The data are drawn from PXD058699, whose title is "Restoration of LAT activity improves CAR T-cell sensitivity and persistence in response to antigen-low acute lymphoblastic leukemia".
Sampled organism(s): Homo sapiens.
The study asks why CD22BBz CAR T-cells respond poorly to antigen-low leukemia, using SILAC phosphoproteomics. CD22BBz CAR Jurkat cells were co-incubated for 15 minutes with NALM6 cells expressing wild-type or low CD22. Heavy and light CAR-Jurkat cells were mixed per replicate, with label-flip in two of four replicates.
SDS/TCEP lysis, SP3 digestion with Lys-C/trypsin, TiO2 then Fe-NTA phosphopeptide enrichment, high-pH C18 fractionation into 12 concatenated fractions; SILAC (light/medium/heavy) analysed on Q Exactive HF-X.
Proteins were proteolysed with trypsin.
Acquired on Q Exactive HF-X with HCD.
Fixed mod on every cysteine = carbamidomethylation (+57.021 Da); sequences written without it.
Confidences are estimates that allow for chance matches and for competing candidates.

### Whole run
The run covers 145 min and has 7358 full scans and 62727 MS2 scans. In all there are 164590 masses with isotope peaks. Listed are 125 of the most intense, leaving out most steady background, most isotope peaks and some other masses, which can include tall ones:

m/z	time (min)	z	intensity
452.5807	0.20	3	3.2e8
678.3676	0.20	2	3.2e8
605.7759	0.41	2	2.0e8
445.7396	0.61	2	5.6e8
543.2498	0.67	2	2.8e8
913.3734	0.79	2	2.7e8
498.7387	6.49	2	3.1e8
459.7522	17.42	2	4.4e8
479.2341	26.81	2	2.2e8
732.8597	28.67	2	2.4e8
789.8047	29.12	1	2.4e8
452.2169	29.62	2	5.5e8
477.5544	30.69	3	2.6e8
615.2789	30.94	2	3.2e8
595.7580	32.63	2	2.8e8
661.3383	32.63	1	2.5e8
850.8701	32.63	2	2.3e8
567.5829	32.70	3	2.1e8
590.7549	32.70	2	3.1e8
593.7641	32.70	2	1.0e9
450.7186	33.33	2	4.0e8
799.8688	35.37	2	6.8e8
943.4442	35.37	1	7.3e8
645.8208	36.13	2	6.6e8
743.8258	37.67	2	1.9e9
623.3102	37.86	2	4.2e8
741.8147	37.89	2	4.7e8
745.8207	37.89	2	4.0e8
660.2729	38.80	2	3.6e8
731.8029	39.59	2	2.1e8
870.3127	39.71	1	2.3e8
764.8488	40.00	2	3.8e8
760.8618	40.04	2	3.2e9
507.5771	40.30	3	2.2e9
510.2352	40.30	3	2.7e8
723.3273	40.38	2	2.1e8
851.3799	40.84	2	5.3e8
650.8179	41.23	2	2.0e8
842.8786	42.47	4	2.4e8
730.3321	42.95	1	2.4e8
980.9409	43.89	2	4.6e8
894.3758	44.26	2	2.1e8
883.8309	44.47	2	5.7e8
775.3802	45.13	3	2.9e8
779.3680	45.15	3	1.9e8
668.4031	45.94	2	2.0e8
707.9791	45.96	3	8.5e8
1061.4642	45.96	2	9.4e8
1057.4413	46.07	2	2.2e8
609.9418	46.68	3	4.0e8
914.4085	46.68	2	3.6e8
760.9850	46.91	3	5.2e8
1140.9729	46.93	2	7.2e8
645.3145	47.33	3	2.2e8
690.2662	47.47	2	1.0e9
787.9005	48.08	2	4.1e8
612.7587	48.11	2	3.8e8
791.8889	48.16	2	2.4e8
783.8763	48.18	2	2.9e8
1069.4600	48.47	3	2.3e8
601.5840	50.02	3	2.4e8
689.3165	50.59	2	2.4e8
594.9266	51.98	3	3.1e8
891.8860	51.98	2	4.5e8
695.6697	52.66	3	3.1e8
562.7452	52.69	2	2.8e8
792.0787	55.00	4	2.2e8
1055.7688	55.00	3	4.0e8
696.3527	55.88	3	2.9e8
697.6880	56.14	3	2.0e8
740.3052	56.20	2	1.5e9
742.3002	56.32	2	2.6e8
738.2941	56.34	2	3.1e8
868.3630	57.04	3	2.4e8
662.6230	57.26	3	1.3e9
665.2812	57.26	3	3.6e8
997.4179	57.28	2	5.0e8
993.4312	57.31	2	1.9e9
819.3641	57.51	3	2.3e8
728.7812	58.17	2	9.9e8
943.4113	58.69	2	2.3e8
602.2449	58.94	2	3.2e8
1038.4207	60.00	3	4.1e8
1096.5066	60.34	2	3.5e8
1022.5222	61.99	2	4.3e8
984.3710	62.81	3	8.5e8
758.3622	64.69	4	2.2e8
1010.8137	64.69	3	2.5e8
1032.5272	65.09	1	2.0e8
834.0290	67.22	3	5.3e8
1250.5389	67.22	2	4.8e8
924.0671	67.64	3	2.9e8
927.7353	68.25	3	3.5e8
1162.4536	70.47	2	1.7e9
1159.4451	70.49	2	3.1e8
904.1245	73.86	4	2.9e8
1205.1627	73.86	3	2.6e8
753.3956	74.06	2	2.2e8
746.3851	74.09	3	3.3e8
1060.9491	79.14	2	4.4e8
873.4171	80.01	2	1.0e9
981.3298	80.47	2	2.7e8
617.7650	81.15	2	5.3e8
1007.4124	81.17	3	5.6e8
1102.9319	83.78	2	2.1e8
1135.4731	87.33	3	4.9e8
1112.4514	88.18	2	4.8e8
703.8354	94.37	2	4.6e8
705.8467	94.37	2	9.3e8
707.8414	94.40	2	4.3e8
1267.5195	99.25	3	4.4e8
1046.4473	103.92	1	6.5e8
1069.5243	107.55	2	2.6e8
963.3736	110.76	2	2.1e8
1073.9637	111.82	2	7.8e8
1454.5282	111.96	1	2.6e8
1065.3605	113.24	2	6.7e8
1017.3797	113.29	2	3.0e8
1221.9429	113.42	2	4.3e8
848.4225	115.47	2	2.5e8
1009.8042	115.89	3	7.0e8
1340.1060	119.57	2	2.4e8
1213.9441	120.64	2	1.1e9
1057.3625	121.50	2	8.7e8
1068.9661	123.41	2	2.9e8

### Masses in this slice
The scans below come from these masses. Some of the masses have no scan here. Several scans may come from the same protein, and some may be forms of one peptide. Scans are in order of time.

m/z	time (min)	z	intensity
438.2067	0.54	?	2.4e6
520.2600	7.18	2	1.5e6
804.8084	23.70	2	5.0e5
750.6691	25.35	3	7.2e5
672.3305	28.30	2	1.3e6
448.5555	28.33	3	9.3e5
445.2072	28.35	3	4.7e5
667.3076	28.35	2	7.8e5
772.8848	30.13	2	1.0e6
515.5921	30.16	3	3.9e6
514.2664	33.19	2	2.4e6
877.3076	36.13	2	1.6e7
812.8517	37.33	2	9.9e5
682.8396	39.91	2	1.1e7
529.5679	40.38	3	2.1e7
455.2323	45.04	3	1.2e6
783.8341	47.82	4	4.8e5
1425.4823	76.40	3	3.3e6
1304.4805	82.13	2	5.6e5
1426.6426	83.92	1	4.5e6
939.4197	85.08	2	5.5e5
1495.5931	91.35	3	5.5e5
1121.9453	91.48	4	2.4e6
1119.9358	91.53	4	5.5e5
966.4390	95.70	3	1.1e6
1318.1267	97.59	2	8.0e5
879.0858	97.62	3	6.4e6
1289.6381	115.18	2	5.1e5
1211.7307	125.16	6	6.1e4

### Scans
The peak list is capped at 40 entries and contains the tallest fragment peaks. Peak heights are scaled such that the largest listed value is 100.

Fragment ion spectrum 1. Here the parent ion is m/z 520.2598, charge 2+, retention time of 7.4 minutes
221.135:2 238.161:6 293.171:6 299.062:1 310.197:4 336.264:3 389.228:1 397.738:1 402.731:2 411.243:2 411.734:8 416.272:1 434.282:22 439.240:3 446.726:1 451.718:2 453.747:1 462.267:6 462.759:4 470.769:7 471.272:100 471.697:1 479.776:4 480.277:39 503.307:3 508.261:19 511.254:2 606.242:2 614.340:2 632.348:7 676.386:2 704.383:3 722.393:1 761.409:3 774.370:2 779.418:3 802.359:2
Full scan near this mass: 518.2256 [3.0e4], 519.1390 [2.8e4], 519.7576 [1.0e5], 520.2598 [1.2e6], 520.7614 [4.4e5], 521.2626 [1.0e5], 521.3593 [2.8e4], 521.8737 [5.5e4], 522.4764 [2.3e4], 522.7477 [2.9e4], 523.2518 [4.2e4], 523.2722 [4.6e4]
Peak identities: {"y2-NH3": 221.135, "y2": 238.161, "a4": 411.243, "y4-H2O": 416.272, "y4": 434.282, "b4": 439.240, "prec-H3PO4²⁺": 471.272, "y5-H3PO4": 503.307, "b5-H3PO4": 508.261, "prec-H2O²⁺": 511.254, "b5": 606.242, "b7-H3PO4": 704.383, "b8-H3PO4": 761.409, "b7": 802.359}
Sequences that fit:
- MLPPS[Phospho]VPGR[Label:13C(6)] (0.80)
- MLPPS[Phospho]PVGR[Label:13C(6)] (0.10)

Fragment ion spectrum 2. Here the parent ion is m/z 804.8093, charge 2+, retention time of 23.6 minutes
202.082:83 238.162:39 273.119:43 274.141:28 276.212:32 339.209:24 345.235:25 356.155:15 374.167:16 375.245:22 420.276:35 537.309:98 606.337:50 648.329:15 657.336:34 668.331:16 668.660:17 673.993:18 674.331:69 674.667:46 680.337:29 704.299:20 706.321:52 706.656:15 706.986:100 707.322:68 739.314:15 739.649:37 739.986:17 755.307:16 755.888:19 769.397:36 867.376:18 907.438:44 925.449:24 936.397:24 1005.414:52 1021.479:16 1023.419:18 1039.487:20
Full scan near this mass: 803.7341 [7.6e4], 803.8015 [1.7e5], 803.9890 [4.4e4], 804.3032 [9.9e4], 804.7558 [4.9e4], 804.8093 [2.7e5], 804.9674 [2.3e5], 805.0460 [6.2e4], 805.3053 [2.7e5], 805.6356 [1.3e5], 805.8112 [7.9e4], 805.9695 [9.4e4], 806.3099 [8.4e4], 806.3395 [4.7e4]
Peak identities: {"b2": 202.082, "y2": 238.162, "b3": 273.119, "y3": 339.209, "b4-H2O": 356.155, "b4": 374.167, "y5": 537.309, "y6-H3PO4": 606.337, "y6": 704.299, "y7-H3PO4": 769.397, "y7": 867.376, "y8-H3PO4": 936.397, "y9-H3PO4": 1023.419}
Sequences that fit:
- SNATNSS[Phospho]YS[Phospho]PTTGR[Label:13C(6)] (0.80)
- SNATNS[Phospho]SYS[Phospho]PTTGR[Label:13C(6)] (0.15)

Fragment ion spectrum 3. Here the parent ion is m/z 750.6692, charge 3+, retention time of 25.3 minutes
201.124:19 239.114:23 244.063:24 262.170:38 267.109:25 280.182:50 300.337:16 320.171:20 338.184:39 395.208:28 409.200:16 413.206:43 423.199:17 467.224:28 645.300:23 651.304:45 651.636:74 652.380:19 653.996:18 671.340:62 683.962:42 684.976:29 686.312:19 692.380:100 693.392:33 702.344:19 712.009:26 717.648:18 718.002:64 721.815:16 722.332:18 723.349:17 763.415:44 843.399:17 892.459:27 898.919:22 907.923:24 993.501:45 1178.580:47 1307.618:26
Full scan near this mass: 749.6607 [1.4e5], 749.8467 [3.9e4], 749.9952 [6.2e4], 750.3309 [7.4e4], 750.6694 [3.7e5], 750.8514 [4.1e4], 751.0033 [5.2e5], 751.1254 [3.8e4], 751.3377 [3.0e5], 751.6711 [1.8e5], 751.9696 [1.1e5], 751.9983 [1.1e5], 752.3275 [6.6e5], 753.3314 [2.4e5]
Peak identities: {"b2": 201.124, "int. TH": 239.114, "y2-H2O": 262.170, "int. HE": 267.109, "y2": 280.182, "b3-H2O": 320.171, "b3": 338.184, "y3": 395.208, "int. PSID": 413.206, "b8-H3PO4²⁺": 423.199, "b4": 467.224, "y18³⁺": 683.962, "y6": 692.380, "y19³⁺": 717.648, "prec-H3PO4³⁺": 718.002, "y7": 763.415, "y16-H3PO4²⁺": 843.399, "y8": 892.459, "y17-H3PO4²⁺": 907.923, "y9": 993.501, "y11": 1178.580, "y12": 1307.618}
Sequences that fit:
- VTHETS[Phospho]AHEGQTEAPSIDEK[Label:2H(4)] (0.75)
- VTHET[Phospho]SAHEGQTEAPSIDEK[Label:2H(4)] (0.25)

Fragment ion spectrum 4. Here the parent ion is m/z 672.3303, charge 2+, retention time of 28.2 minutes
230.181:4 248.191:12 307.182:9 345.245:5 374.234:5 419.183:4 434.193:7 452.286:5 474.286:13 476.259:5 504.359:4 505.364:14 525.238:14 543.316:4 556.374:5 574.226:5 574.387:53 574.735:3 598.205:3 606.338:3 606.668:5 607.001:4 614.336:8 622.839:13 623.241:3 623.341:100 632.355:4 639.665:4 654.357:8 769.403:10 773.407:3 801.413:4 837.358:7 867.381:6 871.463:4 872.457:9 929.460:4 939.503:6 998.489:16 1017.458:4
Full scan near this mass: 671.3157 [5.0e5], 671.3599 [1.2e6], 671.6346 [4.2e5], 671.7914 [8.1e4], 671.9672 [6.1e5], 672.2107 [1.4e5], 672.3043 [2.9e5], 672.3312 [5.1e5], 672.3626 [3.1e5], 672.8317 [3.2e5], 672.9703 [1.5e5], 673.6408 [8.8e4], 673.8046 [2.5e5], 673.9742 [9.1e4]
Peak identities: {"y2-H2O": 230.181, "y2": 248.191, "b3": 307.182, "y4-H3PO4": 374.234, "y5-H2O": 525.238, "prec-H3PO4²⁺": 623.341, "b8": 801.413, "b9": 872.457, "b10": 929.460, "y10-H3PO4": 939.503, "b11-H3PO4": 998.489}
Sequences that fit:
- GSR[Label:13C(6)]PGPGWAGS[Phospho]PK[Label:2H(4)] (0.85)

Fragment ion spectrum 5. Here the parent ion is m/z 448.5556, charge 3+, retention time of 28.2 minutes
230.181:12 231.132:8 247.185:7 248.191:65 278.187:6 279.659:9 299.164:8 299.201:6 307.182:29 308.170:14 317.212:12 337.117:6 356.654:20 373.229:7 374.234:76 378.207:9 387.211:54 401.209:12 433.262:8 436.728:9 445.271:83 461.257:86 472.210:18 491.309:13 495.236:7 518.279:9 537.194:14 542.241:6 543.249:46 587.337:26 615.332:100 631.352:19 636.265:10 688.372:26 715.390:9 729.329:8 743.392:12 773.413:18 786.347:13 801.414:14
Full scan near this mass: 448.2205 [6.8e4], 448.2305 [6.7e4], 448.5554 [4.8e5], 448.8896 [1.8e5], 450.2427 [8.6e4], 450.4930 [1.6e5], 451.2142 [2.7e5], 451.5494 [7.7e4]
Same neutral mass as scan 4, at another charge and at about the same time. The peaks in common include that scan's b3, b8 and y2.
Peak identities: {"y2-H2O": 230.181, "b5²⁺": 231.132, "y2": 248.191, "b6²⁺": 279.659, "b7-H2O²⁺": 299.164, "b3": 307.182, "b7²⁺": 308.170, "y3-H3PO4": 317.212, "y6-NH3²⁺": 356.654, "y4-H3PO4": 374.234, "b4-NH3": 387.211, "b8²⁺": 401.209, "a5": 433.262, "b9²⁺": 436.728, "y5-H3PO4": 445.271, "b5": 461.257, "y4": 472.210, "int. PGPGW": 495.236, "y5": 543.249, "a7": 587.337, "b7": 615.332, "y6-H3PO4": 631.352, "y7-H3PO4": 688.372, "y6": 729.329, "a8": 773.413, "y7": 786.347, "b8": 801.414}
Sequences that fit:
- GSR[Label:13C(6)]PGPGWAGS[Phospho]PK[Label:2H(4)] (0.99)

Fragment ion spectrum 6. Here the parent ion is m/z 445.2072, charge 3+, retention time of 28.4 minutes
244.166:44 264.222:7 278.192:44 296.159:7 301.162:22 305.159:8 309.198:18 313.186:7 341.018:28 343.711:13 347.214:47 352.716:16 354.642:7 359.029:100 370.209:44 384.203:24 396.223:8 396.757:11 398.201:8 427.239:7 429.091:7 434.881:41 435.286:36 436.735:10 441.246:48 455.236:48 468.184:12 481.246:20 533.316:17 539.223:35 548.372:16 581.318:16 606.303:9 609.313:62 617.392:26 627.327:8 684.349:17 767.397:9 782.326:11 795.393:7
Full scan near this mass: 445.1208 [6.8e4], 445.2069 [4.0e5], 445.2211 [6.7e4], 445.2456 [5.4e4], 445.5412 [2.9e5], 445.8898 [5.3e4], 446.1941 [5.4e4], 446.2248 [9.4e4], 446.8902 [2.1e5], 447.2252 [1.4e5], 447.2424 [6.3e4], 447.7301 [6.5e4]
Peak identities: {"y2": 244.166, "b7-H2O²⁺": 296.159, "b3": 301.162, "b7²⁺": 305.159, "y3-H3PO4": 313.186, "y6-NH3²⁺": 354.642, "y4-H3PO4": 370.209, "b8²⁺": 398.201, "a5": 427.239, "y5-H3PO4": 441.246, "b5": 455.236, "y4": 468.184, "y5": 539.223, "a7": 581.318, "b7": 609.313, "y6-H3PO4": 627.327, "y7-H3PO4": 684.349, "a8": 767.397, "y7": 782.326, "b8": 795.393}
Sequences that fit:
- GSRPGPGWAGS[Phospho]PK (0.99)

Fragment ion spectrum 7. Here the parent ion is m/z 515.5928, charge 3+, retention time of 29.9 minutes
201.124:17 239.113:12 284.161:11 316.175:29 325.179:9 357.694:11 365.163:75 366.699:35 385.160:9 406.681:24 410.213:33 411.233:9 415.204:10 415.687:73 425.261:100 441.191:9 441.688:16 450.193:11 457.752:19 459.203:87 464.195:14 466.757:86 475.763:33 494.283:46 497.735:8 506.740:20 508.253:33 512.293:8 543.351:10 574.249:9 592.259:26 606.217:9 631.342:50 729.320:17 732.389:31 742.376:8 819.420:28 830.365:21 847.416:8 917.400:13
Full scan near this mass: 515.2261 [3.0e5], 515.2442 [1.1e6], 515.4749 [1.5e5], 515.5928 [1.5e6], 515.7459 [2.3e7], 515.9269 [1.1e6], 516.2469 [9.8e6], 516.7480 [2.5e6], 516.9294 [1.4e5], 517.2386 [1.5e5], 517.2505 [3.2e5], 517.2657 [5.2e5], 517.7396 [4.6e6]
Peak identities: -
Sequences that fit: no peptide assigned

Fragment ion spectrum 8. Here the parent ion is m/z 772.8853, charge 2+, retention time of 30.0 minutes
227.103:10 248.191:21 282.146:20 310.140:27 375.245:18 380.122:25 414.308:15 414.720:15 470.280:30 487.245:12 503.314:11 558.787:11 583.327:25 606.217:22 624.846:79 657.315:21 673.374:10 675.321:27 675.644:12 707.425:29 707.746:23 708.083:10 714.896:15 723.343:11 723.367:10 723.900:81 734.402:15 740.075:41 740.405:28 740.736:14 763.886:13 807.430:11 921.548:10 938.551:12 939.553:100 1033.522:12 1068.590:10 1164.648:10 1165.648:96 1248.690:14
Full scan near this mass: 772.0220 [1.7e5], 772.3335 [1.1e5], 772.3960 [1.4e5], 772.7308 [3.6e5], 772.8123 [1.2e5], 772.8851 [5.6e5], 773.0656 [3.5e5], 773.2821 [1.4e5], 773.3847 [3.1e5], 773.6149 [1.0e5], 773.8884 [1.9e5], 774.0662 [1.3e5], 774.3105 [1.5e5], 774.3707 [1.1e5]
Peak identities: {"int. PE": 227.103, "b3-H3PO4": 282.146, "b3": 380.122, "y3": 414.308, "y8²⁺": 470.280, "y10²⁺": 583.327, "b5": 606.217, "y11-H3PO4²⁺": 624.846, "y12-H3PO4²⁺": 673.374, "prec-H3PO4²⁺": 723.900, "prec-H2O²⁺": 763.886, "y8-H2O": 921.548, "y8": 939.553, "y9": 1068.590, "y10": 1165.648, "y11-H3PO4": 1248.690}
Sequences that fit:
- TPT[Phospho]PEPAEVETR[Label:13C(6)]K[Label:2H(4)] (0.99)

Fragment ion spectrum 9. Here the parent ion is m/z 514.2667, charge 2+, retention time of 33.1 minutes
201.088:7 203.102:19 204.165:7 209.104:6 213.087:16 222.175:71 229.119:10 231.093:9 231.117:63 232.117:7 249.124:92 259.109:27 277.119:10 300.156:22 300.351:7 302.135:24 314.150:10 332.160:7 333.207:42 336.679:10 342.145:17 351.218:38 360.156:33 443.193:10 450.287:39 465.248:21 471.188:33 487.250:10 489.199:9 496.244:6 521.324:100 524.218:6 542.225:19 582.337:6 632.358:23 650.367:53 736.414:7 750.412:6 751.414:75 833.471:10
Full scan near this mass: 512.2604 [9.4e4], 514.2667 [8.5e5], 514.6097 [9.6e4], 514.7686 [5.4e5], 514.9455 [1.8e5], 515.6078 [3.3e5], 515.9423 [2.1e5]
Peak identities: {"int. EA": 201.088, "y2-H2O": 204.165, "y2": 222.175, "int. VE": 229.119, "a2": 249.124, "b2-H2O": 259.109, "b2": 277.119, "int. EAV": 300.156, "int. TEA": 302.135, "y3-H2O": 333.207, "y3": 351.218, "b3-H2O": 360.156, "y4": 450.287, "b4-H2O": 489.199, "y5": 521.324, "y6-H2O": 632.358, "y6": 650.367, "y7": 751.414}
Sequences that fit:
- EFTEAVEAK[Label:2H(4)] (0.99)

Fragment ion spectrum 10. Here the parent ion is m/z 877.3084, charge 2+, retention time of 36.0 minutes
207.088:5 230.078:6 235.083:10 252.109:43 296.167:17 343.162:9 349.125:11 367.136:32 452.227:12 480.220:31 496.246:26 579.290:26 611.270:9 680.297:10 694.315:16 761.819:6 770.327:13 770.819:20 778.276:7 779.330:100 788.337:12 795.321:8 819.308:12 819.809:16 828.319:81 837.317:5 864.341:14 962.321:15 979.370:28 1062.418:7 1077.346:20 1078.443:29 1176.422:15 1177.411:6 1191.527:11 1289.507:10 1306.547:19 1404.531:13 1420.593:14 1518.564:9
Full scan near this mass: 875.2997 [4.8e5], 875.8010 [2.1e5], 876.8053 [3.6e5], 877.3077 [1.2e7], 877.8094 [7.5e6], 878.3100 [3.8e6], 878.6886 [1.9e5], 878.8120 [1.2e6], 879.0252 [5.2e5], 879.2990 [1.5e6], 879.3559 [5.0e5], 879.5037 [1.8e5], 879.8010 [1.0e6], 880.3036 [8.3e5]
Peak identities: {"int. ND": 230.078, "b2-NH3": 235.083, "b2": 252.109, "y2": 296.167, "int. NDI": 343.162, "b3-H2O": 349.125, "b3": 367.136, "a4": 452.227, "b4": 480.220, "y4": 496.246, "b5": 579.290, "y5": 611.270, "y6-H3PO4": 680.297, "b6": 694.315, "y6": 778.276, "y7-H3PO4": 795.321, "prec-H3PO4²⁺": 828.319, "y8-H3PO4": 962.321, "y9-H3PO4": 1077.346, "y10-H3PO4": 1176.422, "y11-H3PO4": 1289.507, "y12-H3PO4": 1404.531, "y13-H3PO4": 1518.564}
Sequences that fit:
- HNDIVDS[Phospho]DS[Phospho]DAEDR[Label:13C(6)] (0.99)

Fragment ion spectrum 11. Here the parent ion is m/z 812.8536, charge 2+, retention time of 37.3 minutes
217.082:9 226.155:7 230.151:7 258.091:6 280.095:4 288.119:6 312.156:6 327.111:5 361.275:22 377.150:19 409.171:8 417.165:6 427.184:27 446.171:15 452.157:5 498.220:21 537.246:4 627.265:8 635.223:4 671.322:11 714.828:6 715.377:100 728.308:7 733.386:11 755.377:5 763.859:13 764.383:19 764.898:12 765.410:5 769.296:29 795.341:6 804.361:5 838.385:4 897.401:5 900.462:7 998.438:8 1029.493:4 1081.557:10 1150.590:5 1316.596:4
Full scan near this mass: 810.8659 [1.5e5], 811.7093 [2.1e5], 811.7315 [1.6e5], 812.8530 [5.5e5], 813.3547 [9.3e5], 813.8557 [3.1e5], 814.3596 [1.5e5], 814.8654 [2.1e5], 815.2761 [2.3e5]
Peak identities: {"int. TD": 217.082, "int. KP": 226.155, "int. TK": 230.151, "int. PC": 258.091, "y2": 280.095, "int. TDA": 288.119, "b3": 312.156, "y3": 377.150, "b4-H2O": 409.171, "int. TDAE": 417.165, "b4": 427.184, "y4-H3PO4": 446.171, "b5": 498.220, "b6": 627.265, "y6-H3PO4": 671.322, "b7": 728.308, "prec-H3PO4²⁺": 763.859, "y6": 769.296, "y7": 897.401, "y8-H3PO4": 900.462, "y8": 998.438, "b10": 1081.557}
Sequences that fit:
- [Gln->pyro-Glu]-QVTDAETKPKS[Phospho]PCT (0.99)

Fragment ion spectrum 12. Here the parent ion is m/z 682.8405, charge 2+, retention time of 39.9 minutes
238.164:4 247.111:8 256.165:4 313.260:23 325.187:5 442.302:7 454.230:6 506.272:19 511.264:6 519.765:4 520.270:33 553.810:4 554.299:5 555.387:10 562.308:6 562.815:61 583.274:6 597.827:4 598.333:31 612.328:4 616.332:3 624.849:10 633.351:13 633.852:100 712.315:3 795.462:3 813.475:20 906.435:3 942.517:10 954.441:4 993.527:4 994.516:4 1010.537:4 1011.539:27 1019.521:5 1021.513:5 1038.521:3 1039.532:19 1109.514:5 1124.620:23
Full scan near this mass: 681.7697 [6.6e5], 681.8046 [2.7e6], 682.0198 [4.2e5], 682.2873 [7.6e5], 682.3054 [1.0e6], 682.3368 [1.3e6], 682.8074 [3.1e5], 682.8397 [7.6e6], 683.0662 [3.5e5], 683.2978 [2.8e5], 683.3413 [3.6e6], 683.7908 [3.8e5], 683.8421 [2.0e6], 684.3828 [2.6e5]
Peak identities: {"b3": 256.165, "y2": 313.260, "b4-H3PO4": 325.187, "y3": 442.302, "b5-H3PO4": 454.230, "y8-H3PO4²⁺": 506.272, "y4": 555.387, "y9-H3PO4²⁺": 562.815, "b6-H3PO4": 583.274, "y10-H3PO4²⁺": 598.333, "prec-H3PO4²⁺": 633.852, "b7-H3PO4": 712.315, "y6-H2O": 795.462, "y6": 813.475, "y7": 942.517, "b9-H3PO4": 954.441, "y8-H3PO4": 1011.539, "y8": 1109.514, "y9-H3PO4": 1124.620}
Sequences that fit:
- AALS[Phospho]EEELER[Label:13C(6)]K[Label:2H(4)] (0.99)

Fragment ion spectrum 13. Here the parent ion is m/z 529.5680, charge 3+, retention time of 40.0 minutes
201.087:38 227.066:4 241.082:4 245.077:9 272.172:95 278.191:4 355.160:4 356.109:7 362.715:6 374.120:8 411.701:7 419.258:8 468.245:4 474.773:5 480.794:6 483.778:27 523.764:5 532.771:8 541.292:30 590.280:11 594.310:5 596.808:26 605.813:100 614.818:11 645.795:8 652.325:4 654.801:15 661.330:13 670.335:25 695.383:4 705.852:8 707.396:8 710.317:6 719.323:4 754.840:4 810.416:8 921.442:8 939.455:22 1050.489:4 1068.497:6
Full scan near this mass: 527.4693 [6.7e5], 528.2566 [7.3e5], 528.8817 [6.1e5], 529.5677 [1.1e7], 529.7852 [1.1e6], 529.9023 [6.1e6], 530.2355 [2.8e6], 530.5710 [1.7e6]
Peak identities: -
Sequences that fit: not identified

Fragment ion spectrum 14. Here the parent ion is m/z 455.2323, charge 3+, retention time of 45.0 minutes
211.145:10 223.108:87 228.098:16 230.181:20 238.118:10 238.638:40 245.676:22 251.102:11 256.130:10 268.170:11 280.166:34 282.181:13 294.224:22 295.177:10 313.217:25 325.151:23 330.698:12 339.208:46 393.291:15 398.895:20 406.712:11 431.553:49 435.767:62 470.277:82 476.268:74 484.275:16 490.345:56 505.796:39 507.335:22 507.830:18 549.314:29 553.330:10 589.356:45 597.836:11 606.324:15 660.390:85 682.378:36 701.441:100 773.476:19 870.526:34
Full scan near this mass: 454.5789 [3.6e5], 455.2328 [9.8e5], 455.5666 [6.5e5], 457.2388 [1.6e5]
Peak identities: {"int. PL": 211.145, "b3-H2O": 238.118, "y4²⁺": 238.638, "b3": 256.130, "y2": 268.170, "int. PLA": 282.181, "y5²⁺": 295.177, "y6²⁺": 330.698, "y3": 339.208, "y12³⁺": 431.553, "y8²⁺": 435.767, "y9-H3PO4²⁺": 470.277, "y4": 476.268, "y10-H3PO4²⁺": 505.796, "y11-H3PO4²⁺": 549.314, "y5": 589.356, "y12-H3PO4²⁺": 597.836, "b7-H3PO4": 606.324, "y6": 660.390, "y7": 773.476, "y8": 870.526}
Sequences that fit:
- APSAS[Phospho]PLALHASR[Label:13C(6)] (0.99)

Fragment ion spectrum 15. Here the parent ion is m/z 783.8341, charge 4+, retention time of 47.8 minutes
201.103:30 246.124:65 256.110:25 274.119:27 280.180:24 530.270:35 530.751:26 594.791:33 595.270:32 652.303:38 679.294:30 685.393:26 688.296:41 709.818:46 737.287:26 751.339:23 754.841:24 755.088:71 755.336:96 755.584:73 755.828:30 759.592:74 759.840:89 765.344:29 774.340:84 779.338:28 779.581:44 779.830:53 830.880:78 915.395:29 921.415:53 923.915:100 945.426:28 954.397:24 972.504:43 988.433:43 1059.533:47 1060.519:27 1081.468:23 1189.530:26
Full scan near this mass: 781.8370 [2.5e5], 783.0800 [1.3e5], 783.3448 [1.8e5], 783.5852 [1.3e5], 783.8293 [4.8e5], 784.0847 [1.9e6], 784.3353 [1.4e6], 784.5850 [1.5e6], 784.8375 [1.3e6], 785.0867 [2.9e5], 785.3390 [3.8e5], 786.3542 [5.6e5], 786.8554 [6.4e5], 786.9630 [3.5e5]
Peak identities: -
Sequences that fit: unidentified

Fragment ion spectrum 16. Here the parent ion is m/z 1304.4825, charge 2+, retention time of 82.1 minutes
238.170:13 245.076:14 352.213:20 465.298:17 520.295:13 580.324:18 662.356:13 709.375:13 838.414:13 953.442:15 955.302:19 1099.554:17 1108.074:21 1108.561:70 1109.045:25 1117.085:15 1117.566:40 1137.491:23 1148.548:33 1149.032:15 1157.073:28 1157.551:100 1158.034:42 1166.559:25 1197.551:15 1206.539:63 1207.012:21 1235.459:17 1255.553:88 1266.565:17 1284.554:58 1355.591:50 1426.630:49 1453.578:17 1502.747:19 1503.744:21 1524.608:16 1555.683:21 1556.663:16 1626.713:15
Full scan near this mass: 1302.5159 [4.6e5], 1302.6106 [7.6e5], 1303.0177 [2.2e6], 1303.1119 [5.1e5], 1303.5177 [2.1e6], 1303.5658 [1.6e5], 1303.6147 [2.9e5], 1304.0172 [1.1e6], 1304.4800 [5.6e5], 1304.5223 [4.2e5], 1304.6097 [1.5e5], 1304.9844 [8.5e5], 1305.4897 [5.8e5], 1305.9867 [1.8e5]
Peak identities: {"y2": 238.170, "b2": 245.076, "y3": 352.213, "y4": 465.298, "y5": 580.324, "y6": 709.375, "y7": 838.414, "y8": 953.442, "b8": 955.302, "y10-H3PO4": 1137.491, "y10": 1235.459, "y11-H3PO4": 1284.554, "y12-H3PO4": 1355.591, "y13-H3PO4": 1426.630, "y12": 1453.578, "y13": 1524.608, "y14-H3PO4": 1555.683, "y15-H3PO4": 1626.713}
Sequences that fit:
- DESCYDNAEAAFS[Phospho]DDEEDLNSK[Label:2H(4)] (0.99)

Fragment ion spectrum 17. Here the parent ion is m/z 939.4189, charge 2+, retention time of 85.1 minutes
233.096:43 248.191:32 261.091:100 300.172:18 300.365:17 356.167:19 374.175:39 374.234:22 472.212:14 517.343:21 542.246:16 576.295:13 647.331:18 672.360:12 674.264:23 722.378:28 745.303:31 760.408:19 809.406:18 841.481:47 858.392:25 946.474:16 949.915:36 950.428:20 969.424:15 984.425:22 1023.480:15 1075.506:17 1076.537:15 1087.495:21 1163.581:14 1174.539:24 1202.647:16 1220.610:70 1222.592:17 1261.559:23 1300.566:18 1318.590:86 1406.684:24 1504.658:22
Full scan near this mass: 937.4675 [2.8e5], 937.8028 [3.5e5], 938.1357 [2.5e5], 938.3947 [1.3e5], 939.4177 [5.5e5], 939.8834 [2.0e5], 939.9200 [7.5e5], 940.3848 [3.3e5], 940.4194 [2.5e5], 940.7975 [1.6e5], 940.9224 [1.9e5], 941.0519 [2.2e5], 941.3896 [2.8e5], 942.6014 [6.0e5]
Peak identities: {"a2": 233.096, "y2": 248.191, "b2": 261.091, "int. LW": 300.172, "b3-H2O": 356.167, "b3": 374.175, "y4-H3PO4": 374.234, "y4": 472.212, "b4-H2O": 542.246, "y6-H3PO4": 576.295, "y7-H3PO4": 647.331, "y6": 674.264, "y7": 745.303, "y8-H3PO4": 760.408, "y8": 858.392, "y9-NH3": 969.424, "y11-H3PO4": 1076.537, "y10": 1087.495, "y12-H3PO4": 1163.581, "y11": 1174.539, "y13-H3PO4": 1220.610, "y12": 1261.559, "y13-H2O": 1300.566, "y13": 1318.590, "y14-H3PO4": 1406.684, "y14": 1504.658}
Sequences that fit:
- EMLWGSSTQLASDGS[Phospho]PK[Label:2H(4)] (0.99)

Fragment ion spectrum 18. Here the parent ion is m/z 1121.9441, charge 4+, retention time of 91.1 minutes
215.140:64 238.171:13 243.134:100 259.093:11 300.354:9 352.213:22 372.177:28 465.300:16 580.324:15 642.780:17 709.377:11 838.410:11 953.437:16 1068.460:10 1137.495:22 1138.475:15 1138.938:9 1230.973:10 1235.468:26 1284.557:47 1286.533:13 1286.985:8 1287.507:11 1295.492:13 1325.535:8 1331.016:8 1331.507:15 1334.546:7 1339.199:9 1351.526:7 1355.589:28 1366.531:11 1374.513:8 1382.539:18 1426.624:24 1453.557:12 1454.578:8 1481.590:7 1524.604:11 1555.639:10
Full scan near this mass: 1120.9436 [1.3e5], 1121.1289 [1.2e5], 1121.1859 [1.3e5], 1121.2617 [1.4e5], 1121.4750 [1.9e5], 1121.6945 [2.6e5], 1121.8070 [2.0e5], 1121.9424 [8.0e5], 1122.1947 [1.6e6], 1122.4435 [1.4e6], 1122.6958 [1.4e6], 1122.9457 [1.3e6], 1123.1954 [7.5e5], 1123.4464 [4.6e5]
Compared with scan 16, this peptide measures about 1876.80 Da heavier. The peaks in common include scan 16's y4, y5, y6, y7, y8, y10, y12 and y13.
Peak identities: {"a2": 215.140, "y2": 238.171, "b2": 243.134, "int. EE": 259.093, "y3": 352.213, "b3": 372.177, "y4": 465.300, "y5": 580.324, "y11-H3PO4²⁺": 642.780, "y6": 709.377, "y7": 838.410, "y8": 953.437, "y9": 1068.460, "y10-H3PO4": 1137.495, "y19²⁺": 1138.938, "y10": 1235.468, "y11-H3PO4": 1284.557, "y22-H2O²⁺": 1295.492, "y12-H3PO4": 1355.589, "y11": 1382.539, "y13-H3PO4": 1426.624, "y12": 1453.557, "y13": 1524.604}
Sequences that fit:
- IEEPVSMEMDNHMSDK[Label:2H(4)]DESCYDNAEAAFS[Phospho]DDEEDLNSK[Label:2H(4)] (0.90)

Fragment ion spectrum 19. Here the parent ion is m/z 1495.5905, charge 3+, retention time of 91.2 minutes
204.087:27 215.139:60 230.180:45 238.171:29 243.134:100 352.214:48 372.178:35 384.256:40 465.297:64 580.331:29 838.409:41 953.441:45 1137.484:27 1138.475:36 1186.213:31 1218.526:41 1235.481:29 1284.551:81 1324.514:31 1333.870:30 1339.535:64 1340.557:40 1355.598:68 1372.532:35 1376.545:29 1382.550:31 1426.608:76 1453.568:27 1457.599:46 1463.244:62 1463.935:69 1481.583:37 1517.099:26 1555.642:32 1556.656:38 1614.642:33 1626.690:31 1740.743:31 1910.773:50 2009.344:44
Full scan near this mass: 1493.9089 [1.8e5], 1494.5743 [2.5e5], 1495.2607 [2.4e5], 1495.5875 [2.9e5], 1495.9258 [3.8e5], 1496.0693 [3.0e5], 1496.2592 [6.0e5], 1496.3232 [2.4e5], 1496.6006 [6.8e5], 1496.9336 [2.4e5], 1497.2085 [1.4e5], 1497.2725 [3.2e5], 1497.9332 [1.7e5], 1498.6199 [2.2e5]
The same neutral mass as scan 18, at another charge and at about the same time. The peaks in common include that scan's y3, y4, y5, y7, y8, y10, y11 and y12.
Peak identities: {"a2": 215.139, "y2": 238.171, "b2": 243.134, "y3": 352.214, "b3": 372.178, "y4": 465.297, "y5": 580.331, "y7": 838.409, "y8": 953.441, "y10-H3PO4": 1137.484, "y10": 1235.481, "y11-H3PO4": 1284.551, "y12-H3PO4": 1355.598, "b23-NH3²⁺": 1372.532, "y11": 1382.550, "y12": 1453.568, "y27-H3PO4²⁺": 1556.656, "y15-H3PO4": 1626.690, "y16-H3PO4": 1740.743}
Sequences that fit:
- IEEPVSMEMDNHMSDK[Label:2H(4)]DESCYDNAEAAFS[Phospho]DDEEDLNSK[Label:2H(4)] (0.90)

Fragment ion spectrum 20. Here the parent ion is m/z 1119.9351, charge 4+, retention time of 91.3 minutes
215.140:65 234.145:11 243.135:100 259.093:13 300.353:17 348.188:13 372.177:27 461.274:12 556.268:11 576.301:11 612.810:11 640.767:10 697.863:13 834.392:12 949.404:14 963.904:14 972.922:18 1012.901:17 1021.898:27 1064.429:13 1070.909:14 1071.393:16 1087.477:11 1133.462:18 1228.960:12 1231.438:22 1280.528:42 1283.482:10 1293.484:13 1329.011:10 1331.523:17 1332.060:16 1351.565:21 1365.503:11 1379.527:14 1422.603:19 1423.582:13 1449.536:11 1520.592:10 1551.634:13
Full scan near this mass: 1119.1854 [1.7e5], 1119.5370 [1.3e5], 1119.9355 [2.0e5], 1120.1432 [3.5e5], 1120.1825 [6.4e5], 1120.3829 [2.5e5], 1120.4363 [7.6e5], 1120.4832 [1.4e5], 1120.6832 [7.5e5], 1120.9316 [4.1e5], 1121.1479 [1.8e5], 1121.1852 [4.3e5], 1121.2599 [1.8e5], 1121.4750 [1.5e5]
Peak identities: {"a2": 215.140, "y2": 234.145, "b2": 243.135, "int. EE": 259.093, "y3": 348.188, "b3": 372.177, "y4": 461.274, "y5": 576.301, "y11-H3PO4²⁺": 640.767, "y7": 834.392, "y8": 949.404, "y9": 1064.429, "y10-H3PO4": 1133.462, "y10": 1231.438, "y11-H3PO4": 1280.528, "y12-H3PO4": 1351.565, "y13-H3PO4": 1422.603, "y12": 1449.536, "y13": 1520.592, "y14-H3PO4": 1551.634}
Sequences that fit:
- IEEPVSMEMDNHMSDKDESCYDNAEAAFS[Phospho]DDEEDLNSK (0.90)

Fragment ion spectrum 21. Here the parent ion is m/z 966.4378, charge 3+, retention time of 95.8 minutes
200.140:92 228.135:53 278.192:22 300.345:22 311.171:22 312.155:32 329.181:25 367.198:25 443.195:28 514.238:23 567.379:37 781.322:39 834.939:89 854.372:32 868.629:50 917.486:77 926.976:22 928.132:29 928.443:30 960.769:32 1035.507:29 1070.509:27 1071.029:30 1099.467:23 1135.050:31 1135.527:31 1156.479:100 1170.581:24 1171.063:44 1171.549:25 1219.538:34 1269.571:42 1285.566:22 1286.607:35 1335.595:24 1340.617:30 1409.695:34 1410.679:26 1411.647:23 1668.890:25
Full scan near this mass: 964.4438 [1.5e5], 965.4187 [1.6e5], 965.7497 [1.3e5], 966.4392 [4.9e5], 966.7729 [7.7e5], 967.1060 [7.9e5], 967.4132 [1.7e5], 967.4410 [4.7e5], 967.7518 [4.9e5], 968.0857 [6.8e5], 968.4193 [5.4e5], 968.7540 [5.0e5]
Peak identities: {"a2": 200.140, "b2": 228.135, "b3-H2O": 311.171, "b3-NH3": 312.155, "b3": 329.181, "b4-NH3": 443.195, "b5-NH3": 514.238, "y5": 567.379, "y15²⁺": 834.939, "y17-H3PO4²⁺": 926.976, "prec-NH3³⁺": 960.769, "y20-H3PO4²⁺": 1070.509, "b20-H2O²⁺": 1099.467, "y21-H3PO4²⁺": 1135.050, "y22²⁺": 1219.538, "y24-H3PO4²⁺": 1286.607, "y24²⁺": 1335.595, "y13": 1409.695, "y15": 1668.890}
Sequences that fit:
- QVTMAEASEDS[Phospho]PR[Label:13C(6)]PSAPDMEDFGLVK[Label:2H(4)] (0.85)
- QVTMAEAS[Phospho]EDSPR[Label:13C(6)]PSAPDMEDFGLVK[Label:2H(4)] (0.05)

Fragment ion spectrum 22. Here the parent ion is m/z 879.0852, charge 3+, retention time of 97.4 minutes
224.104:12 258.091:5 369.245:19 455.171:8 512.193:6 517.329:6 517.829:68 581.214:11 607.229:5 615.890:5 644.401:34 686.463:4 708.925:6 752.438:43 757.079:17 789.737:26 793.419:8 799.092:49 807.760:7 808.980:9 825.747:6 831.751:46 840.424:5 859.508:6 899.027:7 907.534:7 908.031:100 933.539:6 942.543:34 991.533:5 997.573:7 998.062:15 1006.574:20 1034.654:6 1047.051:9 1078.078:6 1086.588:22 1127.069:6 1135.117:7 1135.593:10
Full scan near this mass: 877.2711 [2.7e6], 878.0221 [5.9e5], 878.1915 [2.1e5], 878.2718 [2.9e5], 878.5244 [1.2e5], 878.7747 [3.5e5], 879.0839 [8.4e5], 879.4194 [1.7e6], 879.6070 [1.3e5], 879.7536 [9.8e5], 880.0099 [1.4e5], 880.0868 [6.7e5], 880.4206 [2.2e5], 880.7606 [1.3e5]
Peak identities: {"int. PC": 258.091, "y6²⁺": 369.245, "y9²⁺": 517.829, "y11²⁺": 615.890, "y12²⁺": 644.401, "y13²⁺": 708.925, "y14²⁺": 752.438, "y21³⁺": 789.737, "y15²⁺": 808.980, "y16²⁺": 859.508, "y17-H2O²⁺": 899.027, "y17²⁺": 908.031, "y18-H3PO4²⁺": 942.543, "y18²⁺": 991.533, "y19-H3PO4²⁺": 1006.574, "y9": 1034.654, "y19-NH3²⁺": 1047.051, "y20-H3PO4²⁺": 1086.588, "y20-NH3²⁺": 1127.069, "y21-H3PO4²⁺": 1135.117}
Sequences that fit:
- TS[Phospho]PCQS[Phospho]PTISEGPVPSLPIR[Label:13C(6)]PSR[Label:13C(6)] (0.75)
- T[Phospho]SPCQS[Phospho]PTISEGPVPSLPIR[Label:13C(6)]PSR[Label:13C(6)] (0.25)

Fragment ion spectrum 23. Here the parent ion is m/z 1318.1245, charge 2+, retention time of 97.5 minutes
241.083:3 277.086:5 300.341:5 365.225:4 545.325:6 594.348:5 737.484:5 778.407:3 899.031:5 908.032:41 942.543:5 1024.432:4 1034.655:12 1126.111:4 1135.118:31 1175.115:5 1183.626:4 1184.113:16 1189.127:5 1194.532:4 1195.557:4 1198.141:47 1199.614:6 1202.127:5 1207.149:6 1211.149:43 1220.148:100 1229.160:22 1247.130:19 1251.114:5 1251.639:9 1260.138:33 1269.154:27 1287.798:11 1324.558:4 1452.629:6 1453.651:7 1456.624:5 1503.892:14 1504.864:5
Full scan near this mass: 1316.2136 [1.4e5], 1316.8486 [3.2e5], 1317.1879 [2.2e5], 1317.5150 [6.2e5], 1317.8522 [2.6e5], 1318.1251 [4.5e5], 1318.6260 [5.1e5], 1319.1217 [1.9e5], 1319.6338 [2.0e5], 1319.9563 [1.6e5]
Peak identities: {"y3": 365.225, "y6": 737.484, "y17-H2O²⁺": 899.031, "y17²⁺": 908.032, "y18-H3PO4²⁺": 942.543, "y9": 1034.655, "y21-H3PO4²⁺": 1135.118, "y21²⁺": 1184.113, "y12": 1287.798}
Sequences that fit:
- TS[Phospho]PCQS[Phospho]PTISEGPVPSLPIR[Label:13C(6)]PSR[Label:13C(6)] (0.80)

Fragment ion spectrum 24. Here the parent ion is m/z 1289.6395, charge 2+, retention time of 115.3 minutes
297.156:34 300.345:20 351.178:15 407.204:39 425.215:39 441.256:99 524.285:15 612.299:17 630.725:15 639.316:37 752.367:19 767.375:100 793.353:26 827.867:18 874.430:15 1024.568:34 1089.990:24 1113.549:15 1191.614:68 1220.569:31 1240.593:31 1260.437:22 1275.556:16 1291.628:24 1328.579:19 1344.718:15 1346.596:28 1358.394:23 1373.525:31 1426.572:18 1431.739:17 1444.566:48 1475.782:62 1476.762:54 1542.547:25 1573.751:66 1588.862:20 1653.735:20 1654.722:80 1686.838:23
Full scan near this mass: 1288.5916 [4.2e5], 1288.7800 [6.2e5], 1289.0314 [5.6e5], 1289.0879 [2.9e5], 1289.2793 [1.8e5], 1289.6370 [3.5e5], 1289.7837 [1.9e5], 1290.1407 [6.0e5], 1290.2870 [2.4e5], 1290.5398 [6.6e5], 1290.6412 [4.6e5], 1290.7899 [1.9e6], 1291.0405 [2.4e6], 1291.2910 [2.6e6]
Peak identities: {"b6-H2O": 612.299, "b8-H2O": 874.430, "y9": 1024.568, "y11-NH3": 1275.556, "y14-H3PO4": 1475.782, "y14": 1573.751, "y15-H3PO4": 1588.862, "y15": 1686.838}
Sequences that fit:
- TAQDTLYVLPSPTS[Phospho]PCPSPVLVR (0.45)
- TAQDTLYVLPS[Phospho]PTSPCPSPVLVR (0.05)

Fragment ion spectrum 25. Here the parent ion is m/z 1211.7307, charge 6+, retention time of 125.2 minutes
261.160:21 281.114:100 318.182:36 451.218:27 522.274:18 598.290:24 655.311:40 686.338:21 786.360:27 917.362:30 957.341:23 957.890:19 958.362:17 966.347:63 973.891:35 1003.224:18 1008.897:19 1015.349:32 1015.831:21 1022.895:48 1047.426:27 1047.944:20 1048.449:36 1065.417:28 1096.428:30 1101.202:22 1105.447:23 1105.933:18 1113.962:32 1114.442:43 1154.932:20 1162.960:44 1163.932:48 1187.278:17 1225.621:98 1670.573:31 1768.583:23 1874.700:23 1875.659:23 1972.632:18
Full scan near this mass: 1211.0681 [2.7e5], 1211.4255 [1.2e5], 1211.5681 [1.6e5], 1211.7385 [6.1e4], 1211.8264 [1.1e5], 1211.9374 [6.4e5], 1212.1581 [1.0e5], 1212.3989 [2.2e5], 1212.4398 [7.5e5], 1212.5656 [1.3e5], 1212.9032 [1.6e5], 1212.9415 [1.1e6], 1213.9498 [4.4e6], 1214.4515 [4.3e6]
Peak identities: -
Sequences that fit: not identified

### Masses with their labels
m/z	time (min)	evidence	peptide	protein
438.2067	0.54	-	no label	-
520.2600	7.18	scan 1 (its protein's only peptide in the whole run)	MLPPS[Phospho]VPGR[Label:13C(6)] (uncertain)	QRICH2, if the peptide is right (rests on one peptide)
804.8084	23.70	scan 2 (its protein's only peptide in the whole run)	SNATNSS[Phospho]YS[Phospho]PTTGR[Label:13C(6)] (site uncertain)	TIAM1 (rests on one peptide)
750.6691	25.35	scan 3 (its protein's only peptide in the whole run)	VTHETS[Phospho]AHEGQTEAPSIDEK[Label:2H(4)] (site uncertain)	UCHL3 (rests on one peptide)
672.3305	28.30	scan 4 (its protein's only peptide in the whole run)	GSR[Label:13C(6)]PGPGWAGS[Phospho]PK[Label:2H(4)]	FAM193B (rests on one peptide)
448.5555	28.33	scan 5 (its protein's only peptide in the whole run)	GSR[Label:13C(6)]PGPGWAGS[Phospho]PK[Label:2H(4)]	FAM193B (rests on one peptide)
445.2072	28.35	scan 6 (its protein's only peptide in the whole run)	GSRPGPGWAGS[Phospho]PK	FAM193B (rests on one peptide)
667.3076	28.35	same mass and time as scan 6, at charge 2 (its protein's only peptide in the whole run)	GSRPGPGWAGS[Phospho]PK	FAM193B (rests on one peptide)
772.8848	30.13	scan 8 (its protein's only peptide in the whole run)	TPT[Phospho]PEPAEVETR[Label:13C(6)]K[Label:2H(4)]	NRBP1 (rests on one peptide)
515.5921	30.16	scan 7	no label	-
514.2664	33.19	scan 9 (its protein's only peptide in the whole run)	EFTEAVEAK[Label:2H(4)]	PHB1 (rests on one peptide)
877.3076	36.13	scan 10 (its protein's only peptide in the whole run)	HNDIVDS[Phospho]DS[Phospho]DAEDR[Label:13C(6)]	NOP14 (rests on one peptide)
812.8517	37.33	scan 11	[Gln->pyro-Glu]-QVTDAETKPKS[Phospho]PCT	BUB3
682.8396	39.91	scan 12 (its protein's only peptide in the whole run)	AALS[Phospho]EEELER[Label:13C(6)]K[Label:2H(4)]	EIF4G3 (rests on one peptide)
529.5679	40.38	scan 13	no label	-
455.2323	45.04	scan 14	APSAS[Phospho]PLALHASR[Label:13C(6)]	MICALL1
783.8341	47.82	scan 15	no label	-
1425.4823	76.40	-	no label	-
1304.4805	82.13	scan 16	DESCYDNAEAAFS[Phospho]DDEEDLNSK[Label:2H(4)]	INTS3
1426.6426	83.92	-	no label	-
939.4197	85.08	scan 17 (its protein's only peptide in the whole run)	EMLWGSSTQLASDGS[Phospho]PK[Label:2H(4)]	DOCK11 (rests on one peptide)
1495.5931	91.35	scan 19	IEEPVSMEMDNHMSDK[Label:2H(4)]DESCYDNAEAAFS[Phospho]DDEEDLNSK[Label:2H(4)]	INTS3
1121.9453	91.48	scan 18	IEEPVSMEMDNHMSDK[Label:2H(4)]DESCYDNAEAAFS[Phospho]DDEEDLNSK[Label:2H(4)]	INTS3
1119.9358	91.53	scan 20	IEEPVSMEMDNHMSDKDESCYDNAEAAFS[Phospho]DDEEDLNSK	INTS3
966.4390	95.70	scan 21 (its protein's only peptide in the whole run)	QVTMAEASEDS[Phospho]PR[Label:13C(6)]PSAPDMEDFGLVK[Label:2H(4)] (site uncertain)	POLE (rests on one peptide)
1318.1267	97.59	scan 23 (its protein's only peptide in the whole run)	TS[Phospho]PCQS[Phospho]PTISEGPVPSLPIR[Label:13C(6)]PSR[Label:13C(6)] (uncertain)	SYNJ1, if the peptide is right (rests on one peptide)
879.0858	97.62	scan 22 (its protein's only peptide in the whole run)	TS[Phospho]PCQS[Phospho]PTISEGPVPSLPIR[Label:13C(6)]PSR[Label:13C(6)] (site uncertain)	SYNJ1 (rests on one peptide)
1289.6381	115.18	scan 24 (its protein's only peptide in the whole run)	TAQDTLYVLPSPTS[Phospho]PCPSPVLVR (only a guess)	RASGRP1, if the peptide is right (rests on one peptide)
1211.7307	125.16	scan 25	no label	-

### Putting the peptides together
- Scans 16, 18, 19 and 20: 2 peptides of Integrator complex subunit 3 (INTS3, Q68E01). These scans cover residues 509-546 of its 1043 residues.